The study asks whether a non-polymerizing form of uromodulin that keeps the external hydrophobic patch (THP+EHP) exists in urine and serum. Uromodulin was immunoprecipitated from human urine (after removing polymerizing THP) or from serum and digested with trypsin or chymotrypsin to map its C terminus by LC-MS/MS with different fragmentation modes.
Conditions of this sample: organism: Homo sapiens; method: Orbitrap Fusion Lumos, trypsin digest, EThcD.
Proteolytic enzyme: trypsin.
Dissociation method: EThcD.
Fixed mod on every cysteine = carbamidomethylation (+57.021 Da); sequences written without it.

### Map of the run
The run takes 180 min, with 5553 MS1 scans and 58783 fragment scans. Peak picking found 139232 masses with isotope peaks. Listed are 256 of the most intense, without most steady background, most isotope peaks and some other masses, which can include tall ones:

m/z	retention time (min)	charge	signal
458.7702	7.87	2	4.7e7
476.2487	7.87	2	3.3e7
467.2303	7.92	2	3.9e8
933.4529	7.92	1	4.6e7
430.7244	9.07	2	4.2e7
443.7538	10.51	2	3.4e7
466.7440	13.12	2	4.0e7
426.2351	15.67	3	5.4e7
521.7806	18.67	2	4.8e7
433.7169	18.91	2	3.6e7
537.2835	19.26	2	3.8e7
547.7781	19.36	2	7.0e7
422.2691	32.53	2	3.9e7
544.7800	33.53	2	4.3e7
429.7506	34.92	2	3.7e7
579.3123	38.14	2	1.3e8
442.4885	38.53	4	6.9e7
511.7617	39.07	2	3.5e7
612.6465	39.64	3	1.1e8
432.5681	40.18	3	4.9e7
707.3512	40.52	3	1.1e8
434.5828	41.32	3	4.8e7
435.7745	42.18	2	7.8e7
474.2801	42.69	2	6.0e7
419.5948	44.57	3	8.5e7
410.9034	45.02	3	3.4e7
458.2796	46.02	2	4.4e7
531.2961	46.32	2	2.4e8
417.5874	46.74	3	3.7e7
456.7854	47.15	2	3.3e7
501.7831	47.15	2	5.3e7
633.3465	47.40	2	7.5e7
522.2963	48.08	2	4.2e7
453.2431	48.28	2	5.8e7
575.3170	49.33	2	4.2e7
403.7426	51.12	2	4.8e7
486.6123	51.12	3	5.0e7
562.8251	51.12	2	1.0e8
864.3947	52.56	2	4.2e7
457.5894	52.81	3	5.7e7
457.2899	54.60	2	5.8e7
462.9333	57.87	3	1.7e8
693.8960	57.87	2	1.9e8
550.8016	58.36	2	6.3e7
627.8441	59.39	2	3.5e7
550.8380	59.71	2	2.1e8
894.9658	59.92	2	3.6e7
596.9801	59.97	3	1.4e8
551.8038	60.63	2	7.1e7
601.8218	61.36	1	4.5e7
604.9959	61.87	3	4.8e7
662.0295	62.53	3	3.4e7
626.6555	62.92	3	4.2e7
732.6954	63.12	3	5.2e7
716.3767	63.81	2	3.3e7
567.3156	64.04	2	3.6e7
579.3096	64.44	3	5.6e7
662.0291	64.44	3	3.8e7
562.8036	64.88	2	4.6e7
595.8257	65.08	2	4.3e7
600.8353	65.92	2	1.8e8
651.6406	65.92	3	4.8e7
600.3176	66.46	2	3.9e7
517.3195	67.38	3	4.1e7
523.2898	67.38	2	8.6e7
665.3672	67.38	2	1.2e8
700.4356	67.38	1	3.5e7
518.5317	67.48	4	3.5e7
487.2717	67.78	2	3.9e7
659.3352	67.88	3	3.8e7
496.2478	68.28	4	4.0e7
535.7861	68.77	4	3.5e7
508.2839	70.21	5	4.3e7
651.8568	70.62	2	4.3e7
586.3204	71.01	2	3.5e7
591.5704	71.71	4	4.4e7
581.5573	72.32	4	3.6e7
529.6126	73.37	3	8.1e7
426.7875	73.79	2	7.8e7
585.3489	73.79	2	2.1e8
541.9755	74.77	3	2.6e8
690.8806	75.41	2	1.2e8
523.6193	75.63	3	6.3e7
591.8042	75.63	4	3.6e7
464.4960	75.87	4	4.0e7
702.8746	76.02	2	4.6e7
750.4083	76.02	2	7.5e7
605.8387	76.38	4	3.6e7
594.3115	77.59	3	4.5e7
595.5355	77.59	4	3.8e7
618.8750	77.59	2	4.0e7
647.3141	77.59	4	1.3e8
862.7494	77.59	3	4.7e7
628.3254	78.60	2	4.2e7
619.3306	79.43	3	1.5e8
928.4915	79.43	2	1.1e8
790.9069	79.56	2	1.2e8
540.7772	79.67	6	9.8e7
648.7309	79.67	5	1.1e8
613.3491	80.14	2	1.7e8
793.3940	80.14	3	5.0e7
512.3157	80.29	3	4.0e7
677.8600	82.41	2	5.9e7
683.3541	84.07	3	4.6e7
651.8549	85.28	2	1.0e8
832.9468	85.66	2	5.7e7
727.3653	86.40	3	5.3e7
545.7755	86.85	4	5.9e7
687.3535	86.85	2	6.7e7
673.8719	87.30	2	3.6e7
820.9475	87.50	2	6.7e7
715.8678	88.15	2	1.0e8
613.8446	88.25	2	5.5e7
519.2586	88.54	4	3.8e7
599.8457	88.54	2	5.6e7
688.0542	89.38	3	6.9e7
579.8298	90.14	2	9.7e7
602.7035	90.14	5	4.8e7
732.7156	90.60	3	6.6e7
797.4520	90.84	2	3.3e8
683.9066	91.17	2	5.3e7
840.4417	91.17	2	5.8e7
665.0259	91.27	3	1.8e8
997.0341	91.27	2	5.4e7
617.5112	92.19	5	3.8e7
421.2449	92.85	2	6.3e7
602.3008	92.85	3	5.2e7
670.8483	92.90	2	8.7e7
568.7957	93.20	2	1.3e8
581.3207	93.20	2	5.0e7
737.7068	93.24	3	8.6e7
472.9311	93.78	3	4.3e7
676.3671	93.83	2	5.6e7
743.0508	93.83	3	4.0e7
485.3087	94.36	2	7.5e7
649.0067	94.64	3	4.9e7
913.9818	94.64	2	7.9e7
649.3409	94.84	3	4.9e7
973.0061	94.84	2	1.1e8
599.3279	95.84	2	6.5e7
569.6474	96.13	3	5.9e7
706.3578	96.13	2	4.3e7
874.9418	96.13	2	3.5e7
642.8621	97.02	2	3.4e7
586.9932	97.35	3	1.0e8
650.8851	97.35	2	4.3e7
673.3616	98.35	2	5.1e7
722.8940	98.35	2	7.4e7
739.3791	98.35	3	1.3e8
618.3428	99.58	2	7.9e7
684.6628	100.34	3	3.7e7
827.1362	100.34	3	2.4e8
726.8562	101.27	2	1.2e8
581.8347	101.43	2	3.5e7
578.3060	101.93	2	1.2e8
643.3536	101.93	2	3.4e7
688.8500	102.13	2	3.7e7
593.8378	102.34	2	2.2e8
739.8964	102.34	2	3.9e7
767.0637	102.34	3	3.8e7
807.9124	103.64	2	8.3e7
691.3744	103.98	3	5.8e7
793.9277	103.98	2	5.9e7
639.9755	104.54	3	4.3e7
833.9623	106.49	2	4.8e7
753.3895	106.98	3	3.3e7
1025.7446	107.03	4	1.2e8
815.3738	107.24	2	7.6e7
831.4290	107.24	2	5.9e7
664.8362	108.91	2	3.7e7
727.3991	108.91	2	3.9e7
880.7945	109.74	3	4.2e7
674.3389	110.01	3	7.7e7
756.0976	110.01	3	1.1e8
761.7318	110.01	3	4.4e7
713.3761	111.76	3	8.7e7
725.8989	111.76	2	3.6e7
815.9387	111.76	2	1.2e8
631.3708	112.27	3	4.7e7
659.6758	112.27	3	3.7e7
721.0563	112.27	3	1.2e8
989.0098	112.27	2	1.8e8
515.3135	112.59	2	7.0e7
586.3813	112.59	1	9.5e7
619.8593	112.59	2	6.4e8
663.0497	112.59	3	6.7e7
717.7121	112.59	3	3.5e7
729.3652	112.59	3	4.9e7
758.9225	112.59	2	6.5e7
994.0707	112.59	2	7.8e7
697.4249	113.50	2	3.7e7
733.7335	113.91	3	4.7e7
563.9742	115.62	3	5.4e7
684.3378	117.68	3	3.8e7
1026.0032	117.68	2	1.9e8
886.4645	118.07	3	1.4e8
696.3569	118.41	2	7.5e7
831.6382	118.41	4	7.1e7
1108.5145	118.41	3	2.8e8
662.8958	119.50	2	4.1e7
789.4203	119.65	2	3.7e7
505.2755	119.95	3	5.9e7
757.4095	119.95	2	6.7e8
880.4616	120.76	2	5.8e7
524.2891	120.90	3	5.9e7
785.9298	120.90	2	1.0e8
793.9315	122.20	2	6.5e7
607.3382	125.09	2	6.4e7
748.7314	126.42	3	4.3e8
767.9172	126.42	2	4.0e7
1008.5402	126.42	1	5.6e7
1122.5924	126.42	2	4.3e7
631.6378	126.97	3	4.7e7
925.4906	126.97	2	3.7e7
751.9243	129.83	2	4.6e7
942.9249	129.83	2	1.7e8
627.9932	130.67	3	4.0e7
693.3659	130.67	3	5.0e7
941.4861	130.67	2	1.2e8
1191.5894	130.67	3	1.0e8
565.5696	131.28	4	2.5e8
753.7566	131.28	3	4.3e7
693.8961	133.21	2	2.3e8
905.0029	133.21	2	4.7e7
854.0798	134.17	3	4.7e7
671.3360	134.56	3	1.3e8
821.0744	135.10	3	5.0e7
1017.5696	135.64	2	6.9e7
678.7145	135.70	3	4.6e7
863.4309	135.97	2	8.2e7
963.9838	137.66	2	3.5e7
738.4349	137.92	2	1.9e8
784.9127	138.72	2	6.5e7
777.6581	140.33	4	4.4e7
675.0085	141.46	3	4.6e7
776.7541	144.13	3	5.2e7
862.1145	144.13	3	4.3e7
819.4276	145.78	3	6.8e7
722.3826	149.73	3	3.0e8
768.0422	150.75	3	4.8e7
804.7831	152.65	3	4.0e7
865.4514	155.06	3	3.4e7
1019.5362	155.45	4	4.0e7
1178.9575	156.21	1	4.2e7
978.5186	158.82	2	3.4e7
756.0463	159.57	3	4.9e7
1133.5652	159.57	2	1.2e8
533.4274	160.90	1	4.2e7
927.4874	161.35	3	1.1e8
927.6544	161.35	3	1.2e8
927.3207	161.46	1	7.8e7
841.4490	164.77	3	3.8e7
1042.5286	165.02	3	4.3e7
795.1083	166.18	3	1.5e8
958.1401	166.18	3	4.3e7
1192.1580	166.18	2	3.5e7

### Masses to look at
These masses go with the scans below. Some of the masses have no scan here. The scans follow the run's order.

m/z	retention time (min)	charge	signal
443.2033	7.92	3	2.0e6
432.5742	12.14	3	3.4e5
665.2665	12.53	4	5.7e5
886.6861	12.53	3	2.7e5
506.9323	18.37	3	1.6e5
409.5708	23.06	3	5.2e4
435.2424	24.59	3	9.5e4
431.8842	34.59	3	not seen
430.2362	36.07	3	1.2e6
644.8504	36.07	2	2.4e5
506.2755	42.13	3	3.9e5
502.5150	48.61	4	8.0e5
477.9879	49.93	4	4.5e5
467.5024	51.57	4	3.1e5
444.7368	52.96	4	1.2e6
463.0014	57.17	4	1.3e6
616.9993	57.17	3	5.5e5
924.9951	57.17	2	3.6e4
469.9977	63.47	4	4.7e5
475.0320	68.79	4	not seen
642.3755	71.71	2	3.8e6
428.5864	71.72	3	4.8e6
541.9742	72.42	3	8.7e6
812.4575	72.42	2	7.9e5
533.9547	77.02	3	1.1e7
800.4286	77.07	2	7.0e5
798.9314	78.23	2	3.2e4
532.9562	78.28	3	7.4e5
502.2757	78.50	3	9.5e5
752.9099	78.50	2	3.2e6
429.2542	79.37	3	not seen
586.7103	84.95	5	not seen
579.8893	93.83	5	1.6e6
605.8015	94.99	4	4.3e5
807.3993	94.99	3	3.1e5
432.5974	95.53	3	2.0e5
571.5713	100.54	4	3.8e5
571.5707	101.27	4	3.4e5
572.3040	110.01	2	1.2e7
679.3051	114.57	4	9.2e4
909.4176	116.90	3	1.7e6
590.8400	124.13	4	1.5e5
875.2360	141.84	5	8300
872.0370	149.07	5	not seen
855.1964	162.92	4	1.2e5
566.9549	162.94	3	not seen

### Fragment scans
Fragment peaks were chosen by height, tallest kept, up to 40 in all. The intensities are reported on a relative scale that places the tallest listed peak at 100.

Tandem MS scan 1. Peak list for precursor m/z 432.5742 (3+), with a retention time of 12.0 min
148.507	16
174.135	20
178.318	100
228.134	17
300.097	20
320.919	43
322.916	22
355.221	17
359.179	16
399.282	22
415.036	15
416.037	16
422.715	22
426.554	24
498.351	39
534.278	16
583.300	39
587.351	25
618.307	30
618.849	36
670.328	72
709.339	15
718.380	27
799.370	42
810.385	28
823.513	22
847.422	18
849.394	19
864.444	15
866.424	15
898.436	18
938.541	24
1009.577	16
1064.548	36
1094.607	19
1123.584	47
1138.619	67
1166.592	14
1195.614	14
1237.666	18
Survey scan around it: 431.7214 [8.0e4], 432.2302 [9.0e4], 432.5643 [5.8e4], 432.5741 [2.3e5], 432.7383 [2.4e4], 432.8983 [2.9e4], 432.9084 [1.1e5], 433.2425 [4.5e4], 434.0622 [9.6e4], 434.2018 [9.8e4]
Peptide candidates: {"RKPVEVPDAER": "secure, 99%"}
Identified fragments:
z3: 359.179
z6: 670.328
z7: 799.370
z8: 898.436
z10: 1123.584
b6^2: 355.221
c1: 174.135
c3: 399.282
c4: 498.351
c7: 823.513
c8: 938.541
c9: 1009.577
c10: 1138.619

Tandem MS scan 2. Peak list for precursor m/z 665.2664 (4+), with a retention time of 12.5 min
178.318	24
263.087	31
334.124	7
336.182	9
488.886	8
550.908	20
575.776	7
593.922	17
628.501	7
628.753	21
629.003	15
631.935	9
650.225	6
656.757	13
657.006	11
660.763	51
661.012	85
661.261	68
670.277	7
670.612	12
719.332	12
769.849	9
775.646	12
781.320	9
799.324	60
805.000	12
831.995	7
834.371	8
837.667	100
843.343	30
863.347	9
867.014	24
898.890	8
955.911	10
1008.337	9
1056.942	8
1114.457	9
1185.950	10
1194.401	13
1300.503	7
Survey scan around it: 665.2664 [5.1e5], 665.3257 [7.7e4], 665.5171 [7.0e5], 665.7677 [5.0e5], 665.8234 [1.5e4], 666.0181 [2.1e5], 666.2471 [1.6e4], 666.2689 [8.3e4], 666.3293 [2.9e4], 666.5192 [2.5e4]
Peptide candidates: {"RDRPEHEGAESAEGEENDSDNADE": "secure, 99%"}
Identified fragments:
y2: 263.087
y3: 334.124
y6: 650.225
y9: 1008.337
y11: 1194.401
z22^2: 1185.950
b13^3: 488.886
b15^3: 550.908
b16^3: 593.922
b17^3: 631.935
b18^3: 670.277
b21^3: 775.646
b22^3: 799.324
b23^3: 837.667
c5^2: 336.182
c14^2: 769.849
c15^2: 834.371
c16^2: 898.890
c17^2: 955.911
c19^2: 1056.942
c20^2: 1114.457
c21^3: 781.320
c22^3: 805.000
c23^3: 843.343
prec-18^4: 660.763
prec-17^4: 661.012
prec-17^4+i: 661.261
b18^3+i: 670.612

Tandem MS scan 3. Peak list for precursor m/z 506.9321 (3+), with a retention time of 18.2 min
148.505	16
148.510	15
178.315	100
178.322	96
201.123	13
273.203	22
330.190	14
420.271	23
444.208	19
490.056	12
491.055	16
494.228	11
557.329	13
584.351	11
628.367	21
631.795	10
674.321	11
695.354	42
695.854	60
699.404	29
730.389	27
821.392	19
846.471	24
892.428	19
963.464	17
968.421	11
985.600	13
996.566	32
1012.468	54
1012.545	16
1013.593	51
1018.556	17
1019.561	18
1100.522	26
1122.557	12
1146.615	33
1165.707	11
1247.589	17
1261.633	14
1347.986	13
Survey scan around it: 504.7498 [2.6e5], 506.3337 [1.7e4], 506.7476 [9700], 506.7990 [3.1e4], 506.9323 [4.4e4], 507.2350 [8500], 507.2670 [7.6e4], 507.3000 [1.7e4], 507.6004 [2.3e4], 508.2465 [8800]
Peptide candidates: {"RVFHAAFATQDQK": "secure, 99%"}
Identified fragments:
z6: 674.321
z7: 821.392
z8: 892.428
z9: 963.464
z10: 1100.522
z11: 1247.589
c2: 273.203
c3: 420.271
c4: 557.329
c5: 628.367
c6: 699.404
c7: 846.471
c9: 1018.556
c10: 1146.615
c11: 1261.633
c12^2: 695.354
c12^2+i: 695.854
c9+i: 1019.561

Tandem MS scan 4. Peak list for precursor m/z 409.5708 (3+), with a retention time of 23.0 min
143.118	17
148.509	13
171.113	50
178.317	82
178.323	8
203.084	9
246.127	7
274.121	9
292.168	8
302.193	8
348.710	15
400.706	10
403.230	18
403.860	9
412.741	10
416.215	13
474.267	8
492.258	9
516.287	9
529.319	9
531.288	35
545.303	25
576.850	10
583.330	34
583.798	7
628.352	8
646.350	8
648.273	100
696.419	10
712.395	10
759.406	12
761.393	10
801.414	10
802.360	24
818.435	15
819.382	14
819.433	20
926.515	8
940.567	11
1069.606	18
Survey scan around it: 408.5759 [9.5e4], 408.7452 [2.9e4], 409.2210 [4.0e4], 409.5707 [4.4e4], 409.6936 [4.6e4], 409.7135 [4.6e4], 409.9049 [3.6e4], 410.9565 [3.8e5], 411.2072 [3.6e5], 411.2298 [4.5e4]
Peptide candidates: {"RQLNALQVER": "secure, 99%"}
Identified fragments:
y3: 403.230
y4: 531.288
z5: 628.352
z8: 926.515
b5: 583.330
b5^2: 292.168
b6: 696.419
b6^2: 348.710
b7^2: 412.741
c2: 302.193
c4: 529.319
c8: 940.567
c9: 1069.606

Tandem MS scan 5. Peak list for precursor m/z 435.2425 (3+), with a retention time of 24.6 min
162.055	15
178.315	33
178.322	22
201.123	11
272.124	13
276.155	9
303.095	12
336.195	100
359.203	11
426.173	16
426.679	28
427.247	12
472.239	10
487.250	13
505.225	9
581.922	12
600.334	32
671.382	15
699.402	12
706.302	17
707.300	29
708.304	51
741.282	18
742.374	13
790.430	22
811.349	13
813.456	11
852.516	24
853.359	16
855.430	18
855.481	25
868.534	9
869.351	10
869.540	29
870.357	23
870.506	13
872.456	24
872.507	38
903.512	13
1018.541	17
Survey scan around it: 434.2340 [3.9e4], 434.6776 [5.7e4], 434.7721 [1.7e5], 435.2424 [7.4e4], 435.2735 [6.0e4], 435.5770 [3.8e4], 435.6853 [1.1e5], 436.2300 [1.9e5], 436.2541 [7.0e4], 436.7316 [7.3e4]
Peptide candidates: {"HLHSQLGLDGVK": "favoured, 80%"}
Identified fragments:
z8: 813.456
c7: 790.430
c8: 903.512
c9: 1018.541

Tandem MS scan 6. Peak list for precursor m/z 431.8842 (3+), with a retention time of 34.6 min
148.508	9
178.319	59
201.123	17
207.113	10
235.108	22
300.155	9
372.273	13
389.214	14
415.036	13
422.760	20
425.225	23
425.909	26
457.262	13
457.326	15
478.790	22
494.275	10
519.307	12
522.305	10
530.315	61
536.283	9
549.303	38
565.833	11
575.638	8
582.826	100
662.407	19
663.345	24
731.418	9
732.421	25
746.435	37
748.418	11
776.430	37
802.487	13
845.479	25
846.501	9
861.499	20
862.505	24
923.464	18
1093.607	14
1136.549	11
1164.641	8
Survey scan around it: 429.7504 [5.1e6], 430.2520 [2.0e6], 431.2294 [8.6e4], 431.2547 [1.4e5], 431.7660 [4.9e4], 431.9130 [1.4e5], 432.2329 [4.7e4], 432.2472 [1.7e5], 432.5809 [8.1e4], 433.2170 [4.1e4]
Peptide candidates: unknown

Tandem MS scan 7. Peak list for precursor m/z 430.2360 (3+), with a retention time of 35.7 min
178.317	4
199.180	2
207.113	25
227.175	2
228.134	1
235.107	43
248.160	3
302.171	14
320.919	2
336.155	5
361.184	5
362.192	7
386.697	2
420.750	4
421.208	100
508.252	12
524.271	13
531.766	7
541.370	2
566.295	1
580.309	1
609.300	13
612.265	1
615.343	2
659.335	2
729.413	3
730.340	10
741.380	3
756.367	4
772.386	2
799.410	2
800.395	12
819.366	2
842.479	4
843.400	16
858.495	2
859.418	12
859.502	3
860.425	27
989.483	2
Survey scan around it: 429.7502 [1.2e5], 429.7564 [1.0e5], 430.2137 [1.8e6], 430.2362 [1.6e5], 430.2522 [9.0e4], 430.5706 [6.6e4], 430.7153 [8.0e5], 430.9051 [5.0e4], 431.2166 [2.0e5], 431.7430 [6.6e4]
Peptide candidates: {"LLGDNECLVKK": "probable, 90%"}
Identified fragments:
y9^2: 531.766
z8: 989.483
b2: 227.175
c6: 659.335
c7: 819.366
c10^2: 580.309
a2: 199.180
Likely interfering peptide: SFTFETK (2+, m/z 430.21): b2 235.107, y2 248.160, b3 336.155, y4 524.271, b5 612.265, y6 772.386

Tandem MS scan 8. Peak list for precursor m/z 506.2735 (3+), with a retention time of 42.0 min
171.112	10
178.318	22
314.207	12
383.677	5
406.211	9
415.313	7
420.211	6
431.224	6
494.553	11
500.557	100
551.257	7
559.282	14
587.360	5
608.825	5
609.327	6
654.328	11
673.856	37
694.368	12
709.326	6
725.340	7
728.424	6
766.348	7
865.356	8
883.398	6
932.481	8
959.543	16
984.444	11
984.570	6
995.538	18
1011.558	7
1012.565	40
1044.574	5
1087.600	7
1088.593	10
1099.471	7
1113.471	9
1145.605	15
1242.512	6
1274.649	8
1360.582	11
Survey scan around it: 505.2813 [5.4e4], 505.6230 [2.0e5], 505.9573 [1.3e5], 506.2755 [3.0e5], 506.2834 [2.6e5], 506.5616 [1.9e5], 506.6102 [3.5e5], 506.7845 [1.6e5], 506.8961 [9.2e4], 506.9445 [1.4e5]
Peptide candidates: {"AVNEQYPLRGELK": "secure, 99%"}
Identified fragments:
y11^2: 673.856
z8: 959.543
z9: 1087.600
z10^2: 608.825
b2: 171.112
c4: 431.224
c5: 559.282
c8: 932.481
c9: 1088.593
c10: 1145.605
c11: 1274.649
c12^2: 694.368
z10^2+i: 609.327

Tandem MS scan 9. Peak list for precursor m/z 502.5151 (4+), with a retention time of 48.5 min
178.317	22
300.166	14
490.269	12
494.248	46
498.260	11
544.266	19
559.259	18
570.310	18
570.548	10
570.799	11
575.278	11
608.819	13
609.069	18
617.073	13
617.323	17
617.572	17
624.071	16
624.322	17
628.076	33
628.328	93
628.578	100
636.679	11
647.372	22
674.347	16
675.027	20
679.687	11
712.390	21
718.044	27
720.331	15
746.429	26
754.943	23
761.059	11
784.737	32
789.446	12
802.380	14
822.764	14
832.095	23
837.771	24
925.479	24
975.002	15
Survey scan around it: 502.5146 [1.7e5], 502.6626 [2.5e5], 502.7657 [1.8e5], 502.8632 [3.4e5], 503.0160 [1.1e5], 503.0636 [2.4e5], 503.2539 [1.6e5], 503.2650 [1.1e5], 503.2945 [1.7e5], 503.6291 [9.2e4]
Peptide candidates: {"LRTESYQDNLTGLANRR": "uncertain, 60%"}
Identified fragments:
c16^2: 925.479
c16^3: 617.323
prec-17^4: 498.260

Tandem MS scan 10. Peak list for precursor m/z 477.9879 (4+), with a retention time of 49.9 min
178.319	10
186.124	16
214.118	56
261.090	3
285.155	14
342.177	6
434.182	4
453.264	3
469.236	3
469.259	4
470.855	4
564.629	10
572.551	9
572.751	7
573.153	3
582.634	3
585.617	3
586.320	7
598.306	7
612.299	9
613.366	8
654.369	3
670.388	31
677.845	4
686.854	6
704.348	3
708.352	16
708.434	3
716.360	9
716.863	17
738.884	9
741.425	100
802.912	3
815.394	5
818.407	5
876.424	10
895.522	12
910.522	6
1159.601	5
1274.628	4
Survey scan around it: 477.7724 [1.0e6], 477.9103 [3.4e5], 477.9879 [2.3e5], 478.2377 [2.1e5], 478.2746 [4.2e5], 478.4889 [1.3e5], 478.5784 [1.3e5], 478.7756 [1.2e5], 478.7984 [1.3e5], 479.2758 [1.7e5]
Peptide candidates: {"GCAQRPQDLLNHACLR": "probable, 90%"}
Identified fragments:
y14^3: 564.629
z12^2: 738.884
z13^2: 802.912
c4: 434.182
c7: 815.394
c12^2: 704.348
c15^2: 876.424
Likely interfering peptide: NVAGPDLLR (2+, m/z 477.77): b2 214.118, b3 285.155, b4 342.177, y5 613.366, y6 670.388, y7 741.425

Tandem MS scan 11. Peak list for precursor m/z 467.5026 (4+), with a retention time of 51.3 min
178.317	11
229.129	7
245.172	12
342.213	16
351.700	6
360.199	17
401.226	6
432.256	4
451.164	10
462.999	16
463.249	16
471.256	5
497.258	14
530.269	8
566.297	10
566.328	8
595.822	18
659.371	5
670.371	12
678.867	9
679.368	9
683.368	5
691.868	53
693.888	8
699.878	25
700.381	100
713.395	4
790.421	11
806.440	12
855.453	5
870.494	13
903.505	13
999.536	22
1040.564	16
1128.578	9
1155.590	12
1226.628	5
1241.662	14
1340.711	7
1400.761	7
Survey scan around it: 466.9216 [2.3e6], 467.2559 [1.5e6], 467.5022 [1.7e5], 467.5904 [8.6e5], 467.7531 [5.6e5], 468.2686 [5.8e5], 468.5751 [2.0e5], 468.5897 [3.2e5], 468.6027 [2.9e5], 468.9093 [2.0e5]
Peptide candidates: unknown

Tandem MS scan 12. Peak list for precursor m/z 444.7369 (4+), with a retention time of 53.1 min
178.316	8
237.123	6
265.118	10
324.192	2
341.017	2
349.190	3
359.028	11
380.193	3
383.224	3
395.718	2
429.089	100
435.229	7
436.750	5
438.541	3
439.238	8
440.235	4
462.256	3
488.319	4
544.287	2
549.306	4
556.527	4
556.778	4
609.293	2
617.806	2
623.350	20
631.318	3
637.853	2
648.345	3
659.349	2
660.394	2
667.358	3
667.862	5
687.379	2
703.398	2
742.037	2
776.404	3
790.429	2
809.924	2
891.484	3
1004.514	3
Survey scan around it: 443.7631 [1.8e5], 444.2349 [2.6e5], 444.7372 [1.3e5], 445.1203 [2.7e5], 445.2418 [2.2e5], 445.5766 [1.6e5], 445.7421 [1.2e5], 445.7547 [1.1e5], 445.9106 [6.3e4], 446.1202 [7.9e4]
Peptide candidates: unknown
Seems to contain ions of: GKGGPFSQLDLSK (3+, m/z 445.24): y4 462.256, b6 544.287, b7 631.318, y6 703.398, y7 790.429

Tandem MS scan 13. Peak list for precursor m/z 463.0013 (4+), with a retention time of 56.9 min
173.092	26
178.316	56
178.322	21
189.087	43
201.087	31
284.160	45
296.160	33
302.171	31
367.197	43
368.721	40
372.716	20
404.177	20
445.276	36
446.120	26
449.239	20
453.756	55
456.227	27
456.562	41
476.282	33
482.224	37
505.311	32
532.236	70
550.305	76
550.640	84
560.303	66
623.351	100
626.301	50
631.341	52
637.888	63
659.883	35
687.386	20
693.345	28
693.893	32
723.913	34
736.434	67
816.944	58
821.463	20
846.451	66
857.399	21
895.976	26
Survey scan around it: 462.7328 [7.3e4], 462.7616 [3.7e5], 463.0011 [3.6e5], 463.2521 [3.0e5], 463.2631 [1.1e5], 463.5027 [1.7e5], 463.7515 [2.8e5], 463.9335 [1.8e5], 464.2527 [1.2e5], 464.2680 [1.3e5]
Peptide candidates: {"AEEGQDPIKEHLLLTR": "probable, 90%"}
Identified fragments:
y8^2: 505.311
y14^3: 550.305
z11^2: 659.883
z12^2: 723.913
z14^2: 816.944
b2: 201.087
c4: 404.177
c5: 532.236
c8: 857.399
c11^2: 626.301
c15^2: 846.451
a2: 173.092
y14^3+i: 550.640
Likely interfering peptide: STIFSTLR (2+, m/z 462.76): b2 189.087, b3 302.171, b4 449.239, y4 476.282, y5 623.351, y6 736.434

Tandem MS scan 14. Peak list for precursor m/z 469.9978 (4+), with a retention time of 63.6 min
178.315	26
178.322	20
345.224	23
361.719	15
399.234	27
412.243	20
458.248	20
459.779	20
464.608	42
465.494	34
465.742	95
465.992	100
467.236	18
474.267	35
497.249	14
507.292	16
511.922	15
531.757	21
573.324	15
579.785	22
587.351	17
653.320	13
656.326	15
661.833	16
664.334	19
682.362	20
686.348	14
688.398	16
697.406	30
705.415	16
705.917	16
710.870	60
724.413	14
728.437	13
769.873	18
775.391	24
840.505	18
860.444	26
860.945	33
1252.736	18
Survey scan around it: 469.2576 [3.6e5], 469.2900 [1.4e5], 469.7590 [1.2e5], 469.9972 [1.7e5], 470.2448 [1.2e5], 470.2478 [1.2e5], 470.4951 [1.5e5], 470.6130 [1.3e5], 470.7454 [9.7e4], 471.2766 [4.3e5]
Peptide candidates: {"FALTGHDHPLLNSEGIR": "probable, 90%"}
Identified fragments:
y3: 345.224
y4: 474.267
z4: 458.248
z12^2: 686.348
c5: 507.292
c9^2: 497.249
c13^2: 710.870
c14^2: 775.391
c16^2: 860.444
prec-18^4: 465.494
prec-17^4: 465.742
prec-17^4+i: 465.992
c16^2+i: 860.945

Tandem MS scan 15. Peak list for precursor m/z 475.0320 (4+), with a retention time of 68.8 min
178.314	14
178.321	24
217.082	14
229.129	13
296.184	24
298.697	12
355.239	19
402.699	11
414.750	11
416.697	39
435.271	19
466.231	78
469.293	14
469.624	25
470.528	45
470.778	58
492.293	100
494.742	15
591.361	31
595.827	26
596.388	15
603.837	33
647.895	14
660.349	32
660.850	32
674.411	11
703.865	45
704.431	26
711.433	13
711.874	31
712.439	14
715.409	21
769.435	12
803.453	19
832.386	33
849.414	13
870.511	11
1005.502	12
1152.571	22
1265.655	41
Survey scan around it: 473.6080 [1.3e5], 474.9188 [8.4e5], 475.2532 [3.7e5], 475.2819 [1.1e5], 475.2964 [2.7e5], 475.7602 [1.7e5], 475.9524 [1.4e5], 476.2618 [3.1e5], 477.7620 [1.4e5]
Peptide candidates: {"QPPHIISQALEPVALKR": "uncertain, 60%"}
Identified fragments:
z13^2: 711.433
c16^2: 870.511
prec-18^4: 470.528
prec-17^4: 470.778
Likely interfering peptide: SEQMKEVVGFLR (3+, m/z 474.92): b2 217.082, y3 435.271, y4 492.293, y5 591.361, b7 832.386

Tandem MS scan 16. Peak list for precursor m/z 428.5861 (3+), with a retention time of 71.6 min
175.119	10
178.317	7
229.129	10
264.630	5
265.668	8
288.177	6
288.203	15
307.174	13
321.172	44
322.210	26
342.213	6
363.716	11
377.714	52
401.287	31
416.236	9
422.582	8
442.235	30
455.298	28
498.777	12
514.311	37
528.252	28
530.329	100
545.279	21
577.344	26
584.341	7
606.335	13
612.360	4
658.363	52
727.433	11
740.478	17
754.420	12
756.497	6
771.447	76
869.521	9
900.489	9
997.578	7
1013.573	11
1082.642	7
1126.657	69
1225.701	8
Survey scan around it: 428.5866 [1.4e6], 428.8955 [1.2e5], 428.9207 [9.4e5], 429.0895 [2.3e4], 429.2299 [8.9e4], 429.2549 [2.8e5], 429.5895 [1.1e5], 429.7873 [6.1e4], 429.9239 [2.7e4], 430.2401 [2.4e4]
Peptide candidates: {"NRQELLELLR": "secure, 99%"}
Identified fragments:
y1: 175.119
y2: 288.203
y3: 401.287
y4: 530.329
y4^2: 265.668
y5^2: 322.210
y6: 756.497
z4: 514.311
z6: 740.478
z7: 869.521
z8: 997.578
z9^2: 577.344
b4: 528.252
b4^2: 264.630
b5^2: 321.172
b6: 754.420
b6^2: 377.714
b7^2: 442.235
b8^2: 498.777
c2: 288.177
c3: 416.236
c4: 545.279
c5: 658.363
c6: 771.447
c7: 900.489
c8: 1013.573
c9: 1126.657
prec-18^3: 422.582

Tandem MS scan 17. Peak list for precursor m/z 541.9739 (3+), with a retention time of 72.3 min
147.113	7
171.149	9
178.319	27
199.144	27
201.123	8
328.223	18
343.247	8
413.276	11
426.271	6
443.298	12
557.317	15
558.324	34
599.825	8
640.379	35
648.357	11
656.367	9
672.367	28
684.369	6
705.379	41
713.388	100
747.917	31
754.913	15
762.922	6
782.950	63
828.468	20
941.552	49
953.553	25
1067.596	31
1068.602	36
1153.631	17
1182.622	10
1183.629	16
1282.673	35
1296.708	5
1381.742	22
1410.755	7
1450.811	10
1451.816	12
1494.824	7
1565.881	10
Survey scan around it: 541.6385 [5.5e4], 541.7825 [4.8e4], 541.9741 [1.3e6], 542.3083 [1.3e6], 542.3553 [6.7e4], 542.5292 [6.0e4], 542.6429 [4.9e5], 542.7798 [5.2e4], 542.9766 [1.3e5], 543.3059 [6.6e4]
Peptide candidates: {"VVNIDNRLDPEVLK": "secure, 99%"}
Identified fragments:
y1: 147.113
y10^2: 599.825
y11^2: 656.367
y12^2: 713.388
y13^2: 762.922
z3: 343.247
z6: 684.369
z8: 953.553
z9: 1067.596
z10: 1182.622
z11^2: 648.357
z12^2: 705.379
z13^2: 754.913
b2: 199.144
b4: 426.271
c4: 443.298
c5: 558.324
c6: 672.367
c7: 828.468
c8: 941.552
c10: 1153.631
c11: 1282.673
c12: 1381.742
c13: 1494.824
c13^2: 747.917
z9+1: 1068.602
z10+1: 1183.629
z11+1: 1296.708
z12+1: 1410.755
c5-1: 557.317
a2: 171.149

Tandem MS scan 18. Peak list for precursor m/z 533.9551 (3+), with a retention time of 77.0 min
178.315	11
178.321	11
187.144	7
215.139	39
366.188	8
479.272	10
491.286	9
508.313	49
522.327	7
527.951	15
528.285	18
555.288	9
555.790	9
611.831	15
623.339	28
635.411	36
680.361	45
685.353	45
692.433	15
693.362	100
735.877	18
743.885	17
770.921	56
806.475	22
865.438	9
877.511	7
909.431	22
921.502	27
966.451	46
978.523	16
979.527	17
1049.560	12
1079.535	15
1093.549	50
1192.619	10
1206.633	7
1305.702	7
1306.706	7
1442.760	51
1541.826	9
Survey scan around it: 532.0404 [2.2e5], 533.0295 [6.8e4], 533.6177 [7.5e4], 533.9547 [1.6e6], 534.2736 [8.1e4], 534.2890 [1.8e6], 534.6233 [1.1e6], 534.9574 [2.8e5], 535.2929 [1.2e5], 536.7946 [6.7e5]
Peptide candidates: {"ITYIDGDNGILLHR": "secure, 99%"}
Identified fragments:
y10^2: 555.288
y11^2: 611.831
y12^2: 693.362
y13^2: 743.885
z4: 522.327
z5: 635.411
z6: 692.433
z7: 806.475
z8: 921.502
z9: 978.523
z10: 1093.549
z11: 1206.633
z12^2: 685.353
z13^2: 735.877
b2: 215.139
b4: 491.286
c4: 508.313
c5: 623.339
c6: 680.361
c8: 909.431
c9: 966.451
c10: 1079.535
c11: 1192.619
c12: 1305.702
c13: 1442.760
z9+1: 979.527
a2: 187.144
prec-18^3: 527.951
prec-18^3+i: 528.285
y10^2+i: 555.790
c12+i: 1306.706

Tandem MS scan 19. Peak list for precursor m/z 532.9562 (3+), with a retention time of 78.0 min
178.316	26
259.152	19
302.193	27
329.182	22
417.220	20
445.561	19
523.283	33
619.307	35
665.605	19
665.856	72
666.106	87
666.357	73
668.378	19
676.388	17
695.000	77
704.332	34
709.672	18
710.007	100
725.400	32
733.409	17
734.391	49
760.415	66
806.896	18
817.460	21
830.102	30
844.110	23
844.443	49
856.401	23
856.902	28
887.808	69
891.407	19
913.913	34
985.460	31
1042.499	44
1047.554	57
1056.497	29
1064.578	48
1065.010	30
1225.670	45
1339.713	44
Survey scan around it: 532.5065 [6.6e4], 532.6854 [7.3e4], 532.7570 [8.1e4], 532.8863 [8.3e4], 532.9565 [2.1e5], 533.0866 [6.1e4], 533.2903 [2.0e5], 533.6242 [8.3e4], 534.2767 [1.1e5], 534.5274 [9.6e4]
Peptide candidates: {"MNLTQLVLASHNAGK": "probable, 90%"}
Identified fragments:
y13^2: 676.388
y14^2: 733.409
z3: 259.152
z13^2: 668.378
z14^2: 725.400
c7: 817.460
c11: 1225.670
c12: 1339.713
c14^2: 734.391

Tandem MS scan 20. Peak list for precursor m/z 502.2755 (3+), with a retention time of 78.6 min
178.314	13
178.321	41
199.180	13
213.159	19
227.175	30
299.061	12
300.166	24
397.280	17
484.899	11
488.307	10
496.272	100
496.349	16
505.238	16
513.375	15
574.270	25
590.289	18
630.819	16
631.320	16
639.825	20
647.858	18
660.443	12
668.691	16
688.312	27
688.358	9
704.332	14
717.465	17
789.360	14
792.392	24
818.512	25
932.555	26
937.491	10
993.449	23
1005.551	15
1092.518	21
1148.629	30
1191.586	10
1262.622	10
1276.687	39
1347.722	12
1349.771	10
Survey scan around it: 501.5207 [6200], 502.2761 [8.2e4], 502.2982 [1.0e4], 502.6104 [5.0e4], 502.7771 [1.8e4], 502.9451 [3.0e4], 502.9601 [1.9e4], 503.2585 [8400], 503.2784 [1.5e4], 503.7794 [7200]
Peptide candidates: {"LIAVVFGTNSEQAR": "secure, 99%"}
Identified fragments:
y5: 590.289
y6: 704.332
y9^2: 505.238
y12^2: 639.825
z5: 574.270
z6: 688.312
z7: 789.360
z9: 993.449
z10: 1092.518
z11: 1191.586
z12: 1262.622
z13^2: 688.358
b2: 227.175
b4: 397.280
b5: 496.349
c5: 513.375
c6: 660.443
c7: 717.465
c8: 818.512
c9: 932.555
c11: 1148.629
c12: 1276.687
c13: 1347.722
y12-18^2: 630.819
a2: 199.180
prec-18^3: 496.272
y12-18^2+i: 631.320

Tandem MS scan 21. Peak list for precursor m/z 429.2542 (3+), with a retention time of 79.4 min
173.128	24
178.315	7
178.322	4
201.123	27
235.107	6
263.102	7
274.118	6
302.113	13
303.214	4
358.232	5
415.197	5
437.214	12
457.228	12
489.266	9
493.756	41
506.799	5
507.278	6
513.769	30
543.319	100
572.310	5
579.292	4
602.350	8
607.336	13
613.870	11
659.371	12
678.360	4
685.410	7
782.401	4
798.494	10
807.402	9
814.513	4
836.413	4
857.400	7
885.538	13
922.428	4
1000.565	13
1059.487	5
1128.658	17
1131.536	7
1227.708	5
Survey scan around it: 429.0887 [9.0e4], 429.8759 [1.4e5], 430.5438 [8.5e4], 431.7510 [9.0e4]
Peptide candidates: {"SLGVDLGIIDKR": "secure, 99%"}
Identified fragments:
y2: 303.214
y7: 814.513
y10^2: 543.319
z6: 685.410
z7: 798.494
z9^2: 506.799
b2: 201.123
c5: 489.266
c6: 602.350
c7: 659.371
c9: 885.538
c10: 1000.565
c11: 1128.658
a2: 173.128

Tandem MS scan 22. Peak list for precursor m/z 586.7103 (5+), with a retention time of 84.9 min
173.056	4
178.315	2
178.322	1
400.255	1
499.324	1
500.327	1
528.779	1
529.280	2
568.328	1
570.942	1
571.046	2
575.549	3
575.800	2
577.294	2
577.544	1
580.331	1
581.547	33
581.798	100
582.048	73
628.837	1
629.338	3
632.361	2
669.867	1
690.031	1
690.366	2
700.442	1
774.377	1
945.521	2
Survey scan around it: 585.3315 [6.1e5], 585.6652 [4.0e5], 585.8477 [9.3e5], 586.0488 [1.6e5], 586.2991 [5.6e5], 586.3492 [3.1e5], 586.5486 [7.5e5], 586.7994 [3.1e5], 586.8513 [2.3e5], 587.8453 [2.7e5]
Peptide candidates: no peptide assigned

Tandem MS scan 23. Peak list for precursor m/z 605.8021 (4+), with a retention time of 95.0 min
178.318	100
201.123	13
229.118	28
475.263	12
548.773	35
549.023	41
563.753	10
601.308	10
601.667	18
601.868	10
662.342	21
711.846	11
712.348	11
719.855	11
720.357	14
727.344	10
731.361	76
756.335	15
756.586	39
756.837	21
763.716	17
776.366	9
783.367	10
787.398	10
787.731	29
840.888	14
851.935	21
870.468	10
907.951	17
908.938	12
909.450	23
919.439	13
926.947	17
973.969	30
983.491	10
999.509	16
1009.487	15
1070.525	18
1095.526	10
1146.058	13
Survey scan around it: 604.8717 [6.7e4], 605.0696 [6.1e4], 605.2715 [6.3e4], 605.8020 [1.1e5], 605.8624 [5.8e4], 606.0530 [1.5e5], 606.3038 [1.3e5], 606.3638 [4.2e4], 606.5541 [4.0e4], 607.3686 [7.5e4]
Peptide candidates: {"DLPELREEDFAEIKDEAATTK": "secure, 99%"}
Identified fragments:
y12^2: 662.342
y13^2: 719.855
y16^2: 926.947
y17^2: 983.491
y19^3: 731.361
y19^4: 548.773
z5: 475.263
z13^2: 711.846
z14^2: 776.366
z15^2: 840.888
z20^3: 763.716
b2: 229.118
c7: 870.468
c8: 999.509
c14^2: 851.935
c15^2: 909.450
c16^2: 973.969
c17^2: 1009.487
c19^2: 1095.526
c20^2: 1146.058
a2: 201.123
y19^4+i: 549.023
z13^2+i: 712.348
y13^2+i: 720.357

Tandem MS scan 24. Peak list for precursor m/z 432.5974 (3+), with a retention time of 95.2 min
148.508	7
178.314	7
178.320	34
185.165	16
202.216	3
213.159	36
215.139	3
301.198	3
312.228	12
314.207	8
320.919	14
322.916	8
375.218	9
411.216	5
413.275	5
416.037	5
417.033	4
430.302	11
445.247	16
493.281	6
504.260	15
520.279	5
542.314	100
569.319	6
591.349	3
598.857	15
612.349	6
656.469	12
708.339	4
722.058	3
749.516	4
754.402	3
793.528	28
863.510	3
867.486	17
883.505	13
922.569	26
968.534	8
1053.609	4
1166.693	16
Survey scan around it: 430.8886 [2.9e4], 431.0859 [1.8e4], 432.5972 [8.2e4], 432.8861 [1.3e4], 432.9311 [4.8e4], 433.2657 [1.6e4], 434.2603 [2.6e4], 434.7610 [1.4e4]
Peptide candidates: {"VLVTLLHEMIK": "favoured, 75%", "VLVTLLHEMLK": "outside chance, 25%"}
Identified fragments, taking the likeliest candidate:
y4: 520.279
y7: 883.505
y9^2: 542.314
y10^2: 598.857
z3: 375.218
z4: 504.260
z6: 754.402
z7: 867.486
z8: 968.534
b2: 213.159
b3: 312.228
b4: 413.275
c4: 430.302
c6: 656.469
c7: 793.528
c8: 922.569
c9: 1053.609
c10: 1166.693
a2: 185.165
TL internal: 215.139
LVT internal: 314.207

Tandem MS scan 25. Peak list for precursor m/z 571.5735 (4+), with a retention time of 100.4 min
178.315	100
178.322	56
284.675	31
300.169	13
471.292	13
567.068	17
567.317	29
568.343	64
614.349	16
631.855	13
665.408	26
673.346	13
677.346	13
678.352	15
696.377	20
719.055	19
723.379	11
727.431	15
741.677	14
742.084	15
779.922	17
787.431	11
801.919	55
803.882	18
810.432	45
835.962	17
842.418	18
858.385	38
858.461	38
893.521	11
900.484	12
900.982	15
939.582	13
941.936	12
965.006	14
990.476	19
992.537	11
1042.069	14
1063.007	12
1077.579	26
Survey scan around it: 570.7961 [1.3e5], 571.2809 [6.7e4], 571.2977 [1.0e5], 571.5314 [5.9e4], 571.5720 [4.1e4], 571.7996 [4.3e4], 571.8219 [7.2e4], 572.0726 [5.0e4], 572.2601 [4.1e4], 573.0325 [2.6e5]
Peptide candidates: {"IKPEEILVAHDELDLPPGVAK": "secure, 99%"}
Identified fragments:
y5: 471.292
y6: 568.343
y6^2: 284.675
y15^2: 787.431
z7: 665.408
z9: 893.521
z13^2: 673.346
z16^2: 835.962
z17^2: 900.484
z18^2: 965.006
b14^2: 801.919
b15^2: 858.461
c5: 614.349
c6: 727.431
c8: 939.582
c11^2: 631.855
c12^2: 696.377
c14^2: 810.432
c18^2: 992.537
c19^2: 1042.069
prec-18^4: 567.068
prec-17^4: 567.317
z17^2+i: 900.982

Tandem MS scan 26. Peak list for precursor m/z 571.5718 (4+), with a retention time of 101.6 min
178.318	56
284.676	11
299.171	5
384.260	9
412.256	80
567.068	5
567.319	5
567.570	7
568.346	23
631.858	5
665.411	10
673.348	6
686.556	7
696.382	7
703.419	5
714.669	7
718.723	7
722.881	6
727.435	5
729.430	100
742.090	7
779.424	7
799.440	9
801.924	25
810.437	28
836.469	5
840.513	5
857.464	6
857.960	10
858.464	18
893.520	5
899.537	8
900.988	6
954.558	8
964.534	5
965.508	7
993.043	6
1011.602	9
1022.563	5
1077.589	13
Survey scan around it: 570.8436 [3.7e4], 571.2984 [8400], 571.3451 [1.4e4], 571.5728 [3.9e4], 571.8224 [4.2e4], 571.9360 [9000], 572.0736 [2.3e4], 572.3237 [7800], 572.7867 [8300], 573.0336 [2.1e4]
Same precursor as scan 25. Shared peaks include that scan's c11^2, c12^2, c14^2, y6, y6^2, z7, z9 and z13^2.
Peptide candidates: {"IKPEEILVAHDELDLPPGVAK": "probable, 90%"}
Identified fragments:
y6: 568.346
y6^2: 284.676
z7: 665.411
z9: 893.520
z10: 1022.563
z13^2: 673.348
z14^2: 722.881
z15^2: 779.424
b14^2: 801.924
b15^2: 858.464
c6: 727.435
c7: 840.513
c11^2: 631.858
c12^2: 696.382
c14^2: 810.437
c20^2: 1077.589
prec-18^4: 567.068
prec-17^4: 567.319
prec-17^4+i: 567.570

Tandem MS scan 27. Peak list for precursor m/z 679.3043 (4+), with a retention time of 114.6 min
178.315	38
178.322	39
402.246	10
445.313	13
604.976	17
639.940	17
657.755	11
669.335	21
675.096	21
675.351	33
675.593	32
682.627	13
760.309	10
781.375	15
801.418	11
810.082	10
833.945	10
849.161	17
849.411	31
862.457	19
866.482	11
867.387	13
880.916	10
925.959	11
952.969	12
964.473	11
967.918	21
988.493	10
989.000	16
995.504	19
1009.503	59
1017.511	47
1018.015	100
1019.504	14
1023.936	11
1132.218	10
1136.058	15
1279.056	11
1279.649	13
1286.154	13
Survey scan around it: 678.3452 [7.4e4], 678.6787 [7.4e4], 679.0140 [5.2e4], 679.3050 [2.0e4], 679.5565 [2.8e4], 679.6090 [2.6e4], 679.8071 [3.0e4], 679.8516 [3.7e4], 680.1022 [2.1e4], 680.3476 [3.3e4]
Peptide candidates: {"FHPHGDSACYEAMVLMAQPFSYR": "uncertain, 60%"}
Identified fragments:
y5: 669.335
z6: 781.375
b17^3: 639.940
b18^3: 682.627
c17^2: 967.918
c22^2: 1279.056
b7-18: 760.309

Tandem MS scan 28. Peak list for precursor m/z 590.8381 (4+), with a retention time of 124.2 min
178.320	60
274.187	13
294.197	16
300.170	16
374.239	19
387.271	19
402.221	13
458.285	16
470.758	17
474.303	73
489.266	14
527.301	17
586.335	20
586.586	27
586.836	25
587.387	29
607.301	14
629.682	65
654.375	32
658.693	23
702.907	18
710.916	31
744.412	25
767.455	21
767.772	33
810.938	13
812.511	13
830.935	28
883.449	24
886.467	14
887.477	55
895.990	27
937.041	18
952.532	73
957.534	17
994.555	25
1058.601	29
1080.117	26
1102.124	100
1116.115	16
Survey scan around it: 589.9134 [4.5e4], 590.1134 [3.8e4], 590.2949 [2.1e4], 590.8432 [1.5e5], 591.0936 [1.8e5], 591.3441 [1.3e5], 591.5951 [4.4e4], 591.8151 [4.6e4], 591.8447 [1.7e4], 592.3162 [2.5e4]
Peptide candidates: {"LDKDNAAVLLVDHQAGLLSLVR": "secure, 99%"}
Identified fragments:
y2: 274.187
y3: 387.271
y4: 474.303
y5: 587.387
y5^2: 294.197
y12^2: 654.375
y13^2: 710.916
y14^2: 767.455
z4: 458.285
z8: 812.511
z13^2: 702.907
z18^2: 937.041
z19^2: 994.555
z20^2: 1058.601
z21^2: 1116.115
z21^3: 744.412
b9^2: 470.758
b10^2: 527.301
b16^2: 830.935
b17^2: 887.477
b18^3: 629.682
b19^3: 658.693
c3: 374.239
c4: 489.266
c9: 957.534
c15^2: 810.938
c17^2: 895.990
c18^2: 952.532
c21^2: 1102.124
prec-18^4: 586.335
prec-17^4: 586.586
prec-17^4+i: 586.836

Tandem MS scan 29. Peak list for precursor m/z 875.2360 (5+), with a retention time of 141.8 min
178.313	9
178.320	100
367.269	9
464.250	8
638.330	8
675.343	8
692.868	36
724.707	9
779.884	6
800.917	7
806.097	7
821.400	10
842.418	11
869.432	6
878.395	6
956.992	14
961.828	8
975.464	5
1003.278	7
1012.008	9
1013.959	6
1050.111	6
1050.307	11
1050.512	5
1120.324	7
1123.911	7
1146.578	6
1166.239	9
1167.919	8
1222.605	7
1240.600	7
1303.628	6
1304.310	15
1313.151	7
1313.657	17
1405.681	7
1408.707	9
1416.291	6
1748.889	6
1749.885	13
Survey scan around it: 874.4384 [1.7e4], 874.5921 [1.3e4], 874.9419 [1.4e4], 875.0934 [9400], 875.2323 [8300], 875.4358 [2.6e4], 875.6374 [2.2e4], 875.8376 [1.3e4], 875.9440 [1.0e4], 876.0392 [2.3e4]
Peptide candidates: {"LADFSASTAAM[Oxidation]DLYKDNFAVLAQPGIAKPQTELPADYEQR": "uncertain, 60%"}
Identified fragments:
y7: 878.395
y17^2: 956.992
y17^3: 638.330
y30^3: 1146.578
z8: 975.464
z13^2: 779.884
z26^3: 961.828
c4: 464.250
c39^3: 1405.681
y18-18^2: 1012.008

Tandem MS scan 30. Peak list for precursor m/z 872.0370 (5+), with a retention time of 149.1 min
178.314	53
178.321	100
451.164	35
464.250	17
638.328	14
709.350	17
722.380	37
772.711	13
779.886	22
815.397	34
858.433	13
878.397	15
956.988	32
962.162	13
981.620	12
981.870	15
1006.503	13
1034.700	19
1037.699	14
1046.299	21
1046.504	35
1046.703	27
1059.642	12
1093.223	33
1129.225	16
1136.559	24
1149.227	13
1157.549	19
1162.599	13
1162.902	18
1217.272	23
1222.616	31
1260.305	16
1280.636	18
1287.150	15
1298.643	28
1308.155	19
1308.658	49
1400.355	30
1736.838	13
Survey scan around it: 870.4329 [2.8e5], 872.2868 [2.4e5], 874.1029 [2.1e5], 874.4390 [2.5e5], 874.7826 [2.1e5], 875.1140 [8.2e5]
Peptide candidates: {"LADFSASTAAMDLYKDNFAVLAQPGIAKPQTELPADYEQR": "probable, 90%"}
Identified fragments:
y7: 878.397
y17^2: 956.988
y17^3: 638.328
y21^2: 1162.599
z13^2: 779.886
z14^2: 815.397
z36^3: 1298.643
c4: 464.250
c7: 709.350
c25^2: 1308.155
c36^3: 1260.305
c39^3: 1400.355
c25^2+i: 1308.658

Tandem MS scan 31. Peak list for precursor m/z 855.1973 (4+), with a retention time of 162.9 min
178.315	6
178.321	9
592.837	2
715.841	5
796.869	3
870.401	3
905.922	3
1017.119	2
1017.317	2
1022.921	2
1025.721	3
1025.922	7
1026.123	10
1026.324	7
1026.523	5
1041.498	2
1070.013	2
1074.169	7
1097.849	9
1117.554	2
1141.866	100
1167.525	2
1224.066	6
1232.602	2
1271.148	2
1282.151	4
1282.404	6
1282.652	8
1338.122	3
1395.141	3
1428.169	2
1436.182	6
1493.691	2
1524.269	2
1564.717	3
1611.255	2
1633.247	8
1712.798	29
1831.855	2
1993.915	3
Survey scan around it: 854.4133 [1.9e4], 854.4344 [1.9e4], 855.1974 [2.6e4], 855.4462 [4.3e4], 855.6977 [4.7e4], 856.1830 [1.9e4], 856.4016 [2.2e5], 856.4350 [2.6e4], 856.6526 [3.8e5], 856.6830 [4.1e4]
Peptide candidates: {"SDLNEGLRPAMEVWAHVQSLPEPGFAVVALGK": "uncertain, 60%"}
Identified fragments:
y12^2: 592.837
b20^2: 1117.554
c28^2: 1524.269
b11-17: 1167.525

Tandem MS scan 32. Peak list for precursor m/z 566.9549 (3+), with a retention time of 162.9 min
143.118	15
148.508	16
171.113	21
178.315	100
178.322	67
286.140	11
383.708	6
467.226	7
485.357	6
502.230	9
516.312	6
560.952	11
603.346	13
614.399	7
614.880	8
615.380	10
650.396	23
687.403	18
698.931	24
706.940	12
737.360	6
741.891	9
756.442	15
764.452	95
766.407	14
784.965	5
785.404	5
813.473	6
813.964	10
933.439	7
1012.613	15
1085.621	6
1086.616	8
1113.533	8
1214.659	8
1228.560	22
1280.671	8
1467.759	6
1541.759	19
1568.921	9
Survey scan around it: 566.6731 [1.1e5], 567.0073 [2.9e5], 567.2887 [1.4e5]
Peptide candidates: {"DTWVFANVYDTLVR": "secure, 99%"}
Identified fragments:
y5: 603.346
y6: 766.407
y6^2: 383.708
y12^2: 741.891
z11: 1280.671
b4: 502.230
b8: 933.439
c6: 737.360
c9: 1113.533
c10: 1228.560
c13: 1541.759
z12+1: 1467.759
prec-18^3: 560.952

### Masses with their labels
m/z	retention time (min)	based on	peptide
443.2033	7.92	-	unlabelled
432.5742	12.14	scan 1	RKPVEVPDAER
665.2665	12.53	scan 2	RDRPEHEGAESAEGEENDSDNADE
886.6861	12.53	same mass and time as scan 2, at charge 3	RDRPEHEGAESAEGEENDSDNADE
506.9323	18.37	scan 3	RVFHAAFATQDQK
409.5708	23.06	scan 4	RQLNALQVER
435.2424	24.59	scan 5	HLHSQLGLDGVK (uncertain)
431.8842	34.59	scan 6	unlabelled
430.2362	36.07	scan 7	LLGDNECLVKK
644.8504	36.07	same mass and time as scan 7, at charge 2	LLGDNECLVKK
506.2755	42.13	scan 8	AVNEQYPLRGELK
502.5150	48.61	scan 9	LRTESYQDNLTGLANRR (uncertain)
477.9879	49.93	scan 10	GCAQRPQDLLNHACLR
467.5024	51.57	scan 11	unlabelled
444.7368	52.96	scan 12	unlabelled
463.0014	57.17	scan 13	AEEGQDPIKEHLLLTR
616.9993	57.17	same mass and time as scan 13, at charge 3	AEEGQDPIKEHLLLTR
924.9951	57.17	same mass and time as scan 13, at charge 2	AEEGQDPIKEHLLLTR
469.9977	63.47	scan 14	FALTGHDHPLLNSEGIR
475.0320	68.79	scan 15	QPPHIISQALEPVALKR (uncertain)
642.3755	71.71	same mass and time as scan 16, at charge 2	NRQELLELLR
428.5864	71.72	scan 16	NRQELLELLR
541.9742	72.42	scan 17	VVNIDNRLDPEVLK
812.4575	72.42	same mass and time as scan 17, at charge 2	VVNIDNRLDPEVLK
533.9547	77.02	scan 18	ITYIDGDNGILLHR
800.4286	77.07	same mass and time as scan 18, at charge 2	ITYIDGDNGILLHR
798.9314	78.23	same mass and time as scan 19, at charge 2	MNLTQLVLASHNAGK
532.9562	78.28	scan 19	MNLTQLVLASHNAGK
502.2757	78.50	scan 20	LIAVVFGTNSEQAR
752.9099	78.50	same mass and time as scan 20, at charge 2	LIAVVFGTNSEQAR
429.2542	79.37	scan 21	SLGVDLGIIDKR
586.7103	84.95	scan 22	unlabelled
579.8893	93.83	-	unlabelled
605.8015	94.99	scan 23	DLPELREEDFAEIKDEAATTK
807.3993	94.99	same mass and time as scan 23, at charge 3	DLPELREEDFAEIKDEAATTK
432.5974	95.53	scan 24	VLVTLLHEMIK (I or L uncertain)
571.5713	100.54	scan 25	IKPEEILVAHDELDLPPGVAK
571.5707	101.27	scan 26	IKPEEILVAHDELDLPPGVAK
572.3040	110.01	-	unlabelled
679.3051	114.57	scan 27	FHPHGDSACYEAMVLMAQPFSYR (uncertain)
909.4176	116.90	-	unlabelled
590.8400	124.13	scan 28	LDKDNAAVLLVDHQAGLLSLVR
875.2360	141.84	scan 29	LADFSASTAAM[Oxidation]DLYKDNFAVLAQPGIAKPQTELPADYEQR (uncertain)
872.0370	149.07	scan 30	LADFSASTAAMDLYKDNFAVLAQPGIAKPQTELPADYEQR
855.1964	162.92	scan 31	SDLNEGLRPAMEVWAHVQSLPEPGFAVVALGK (uncertain)
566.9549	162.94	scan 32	DTWVFANVYDTLVR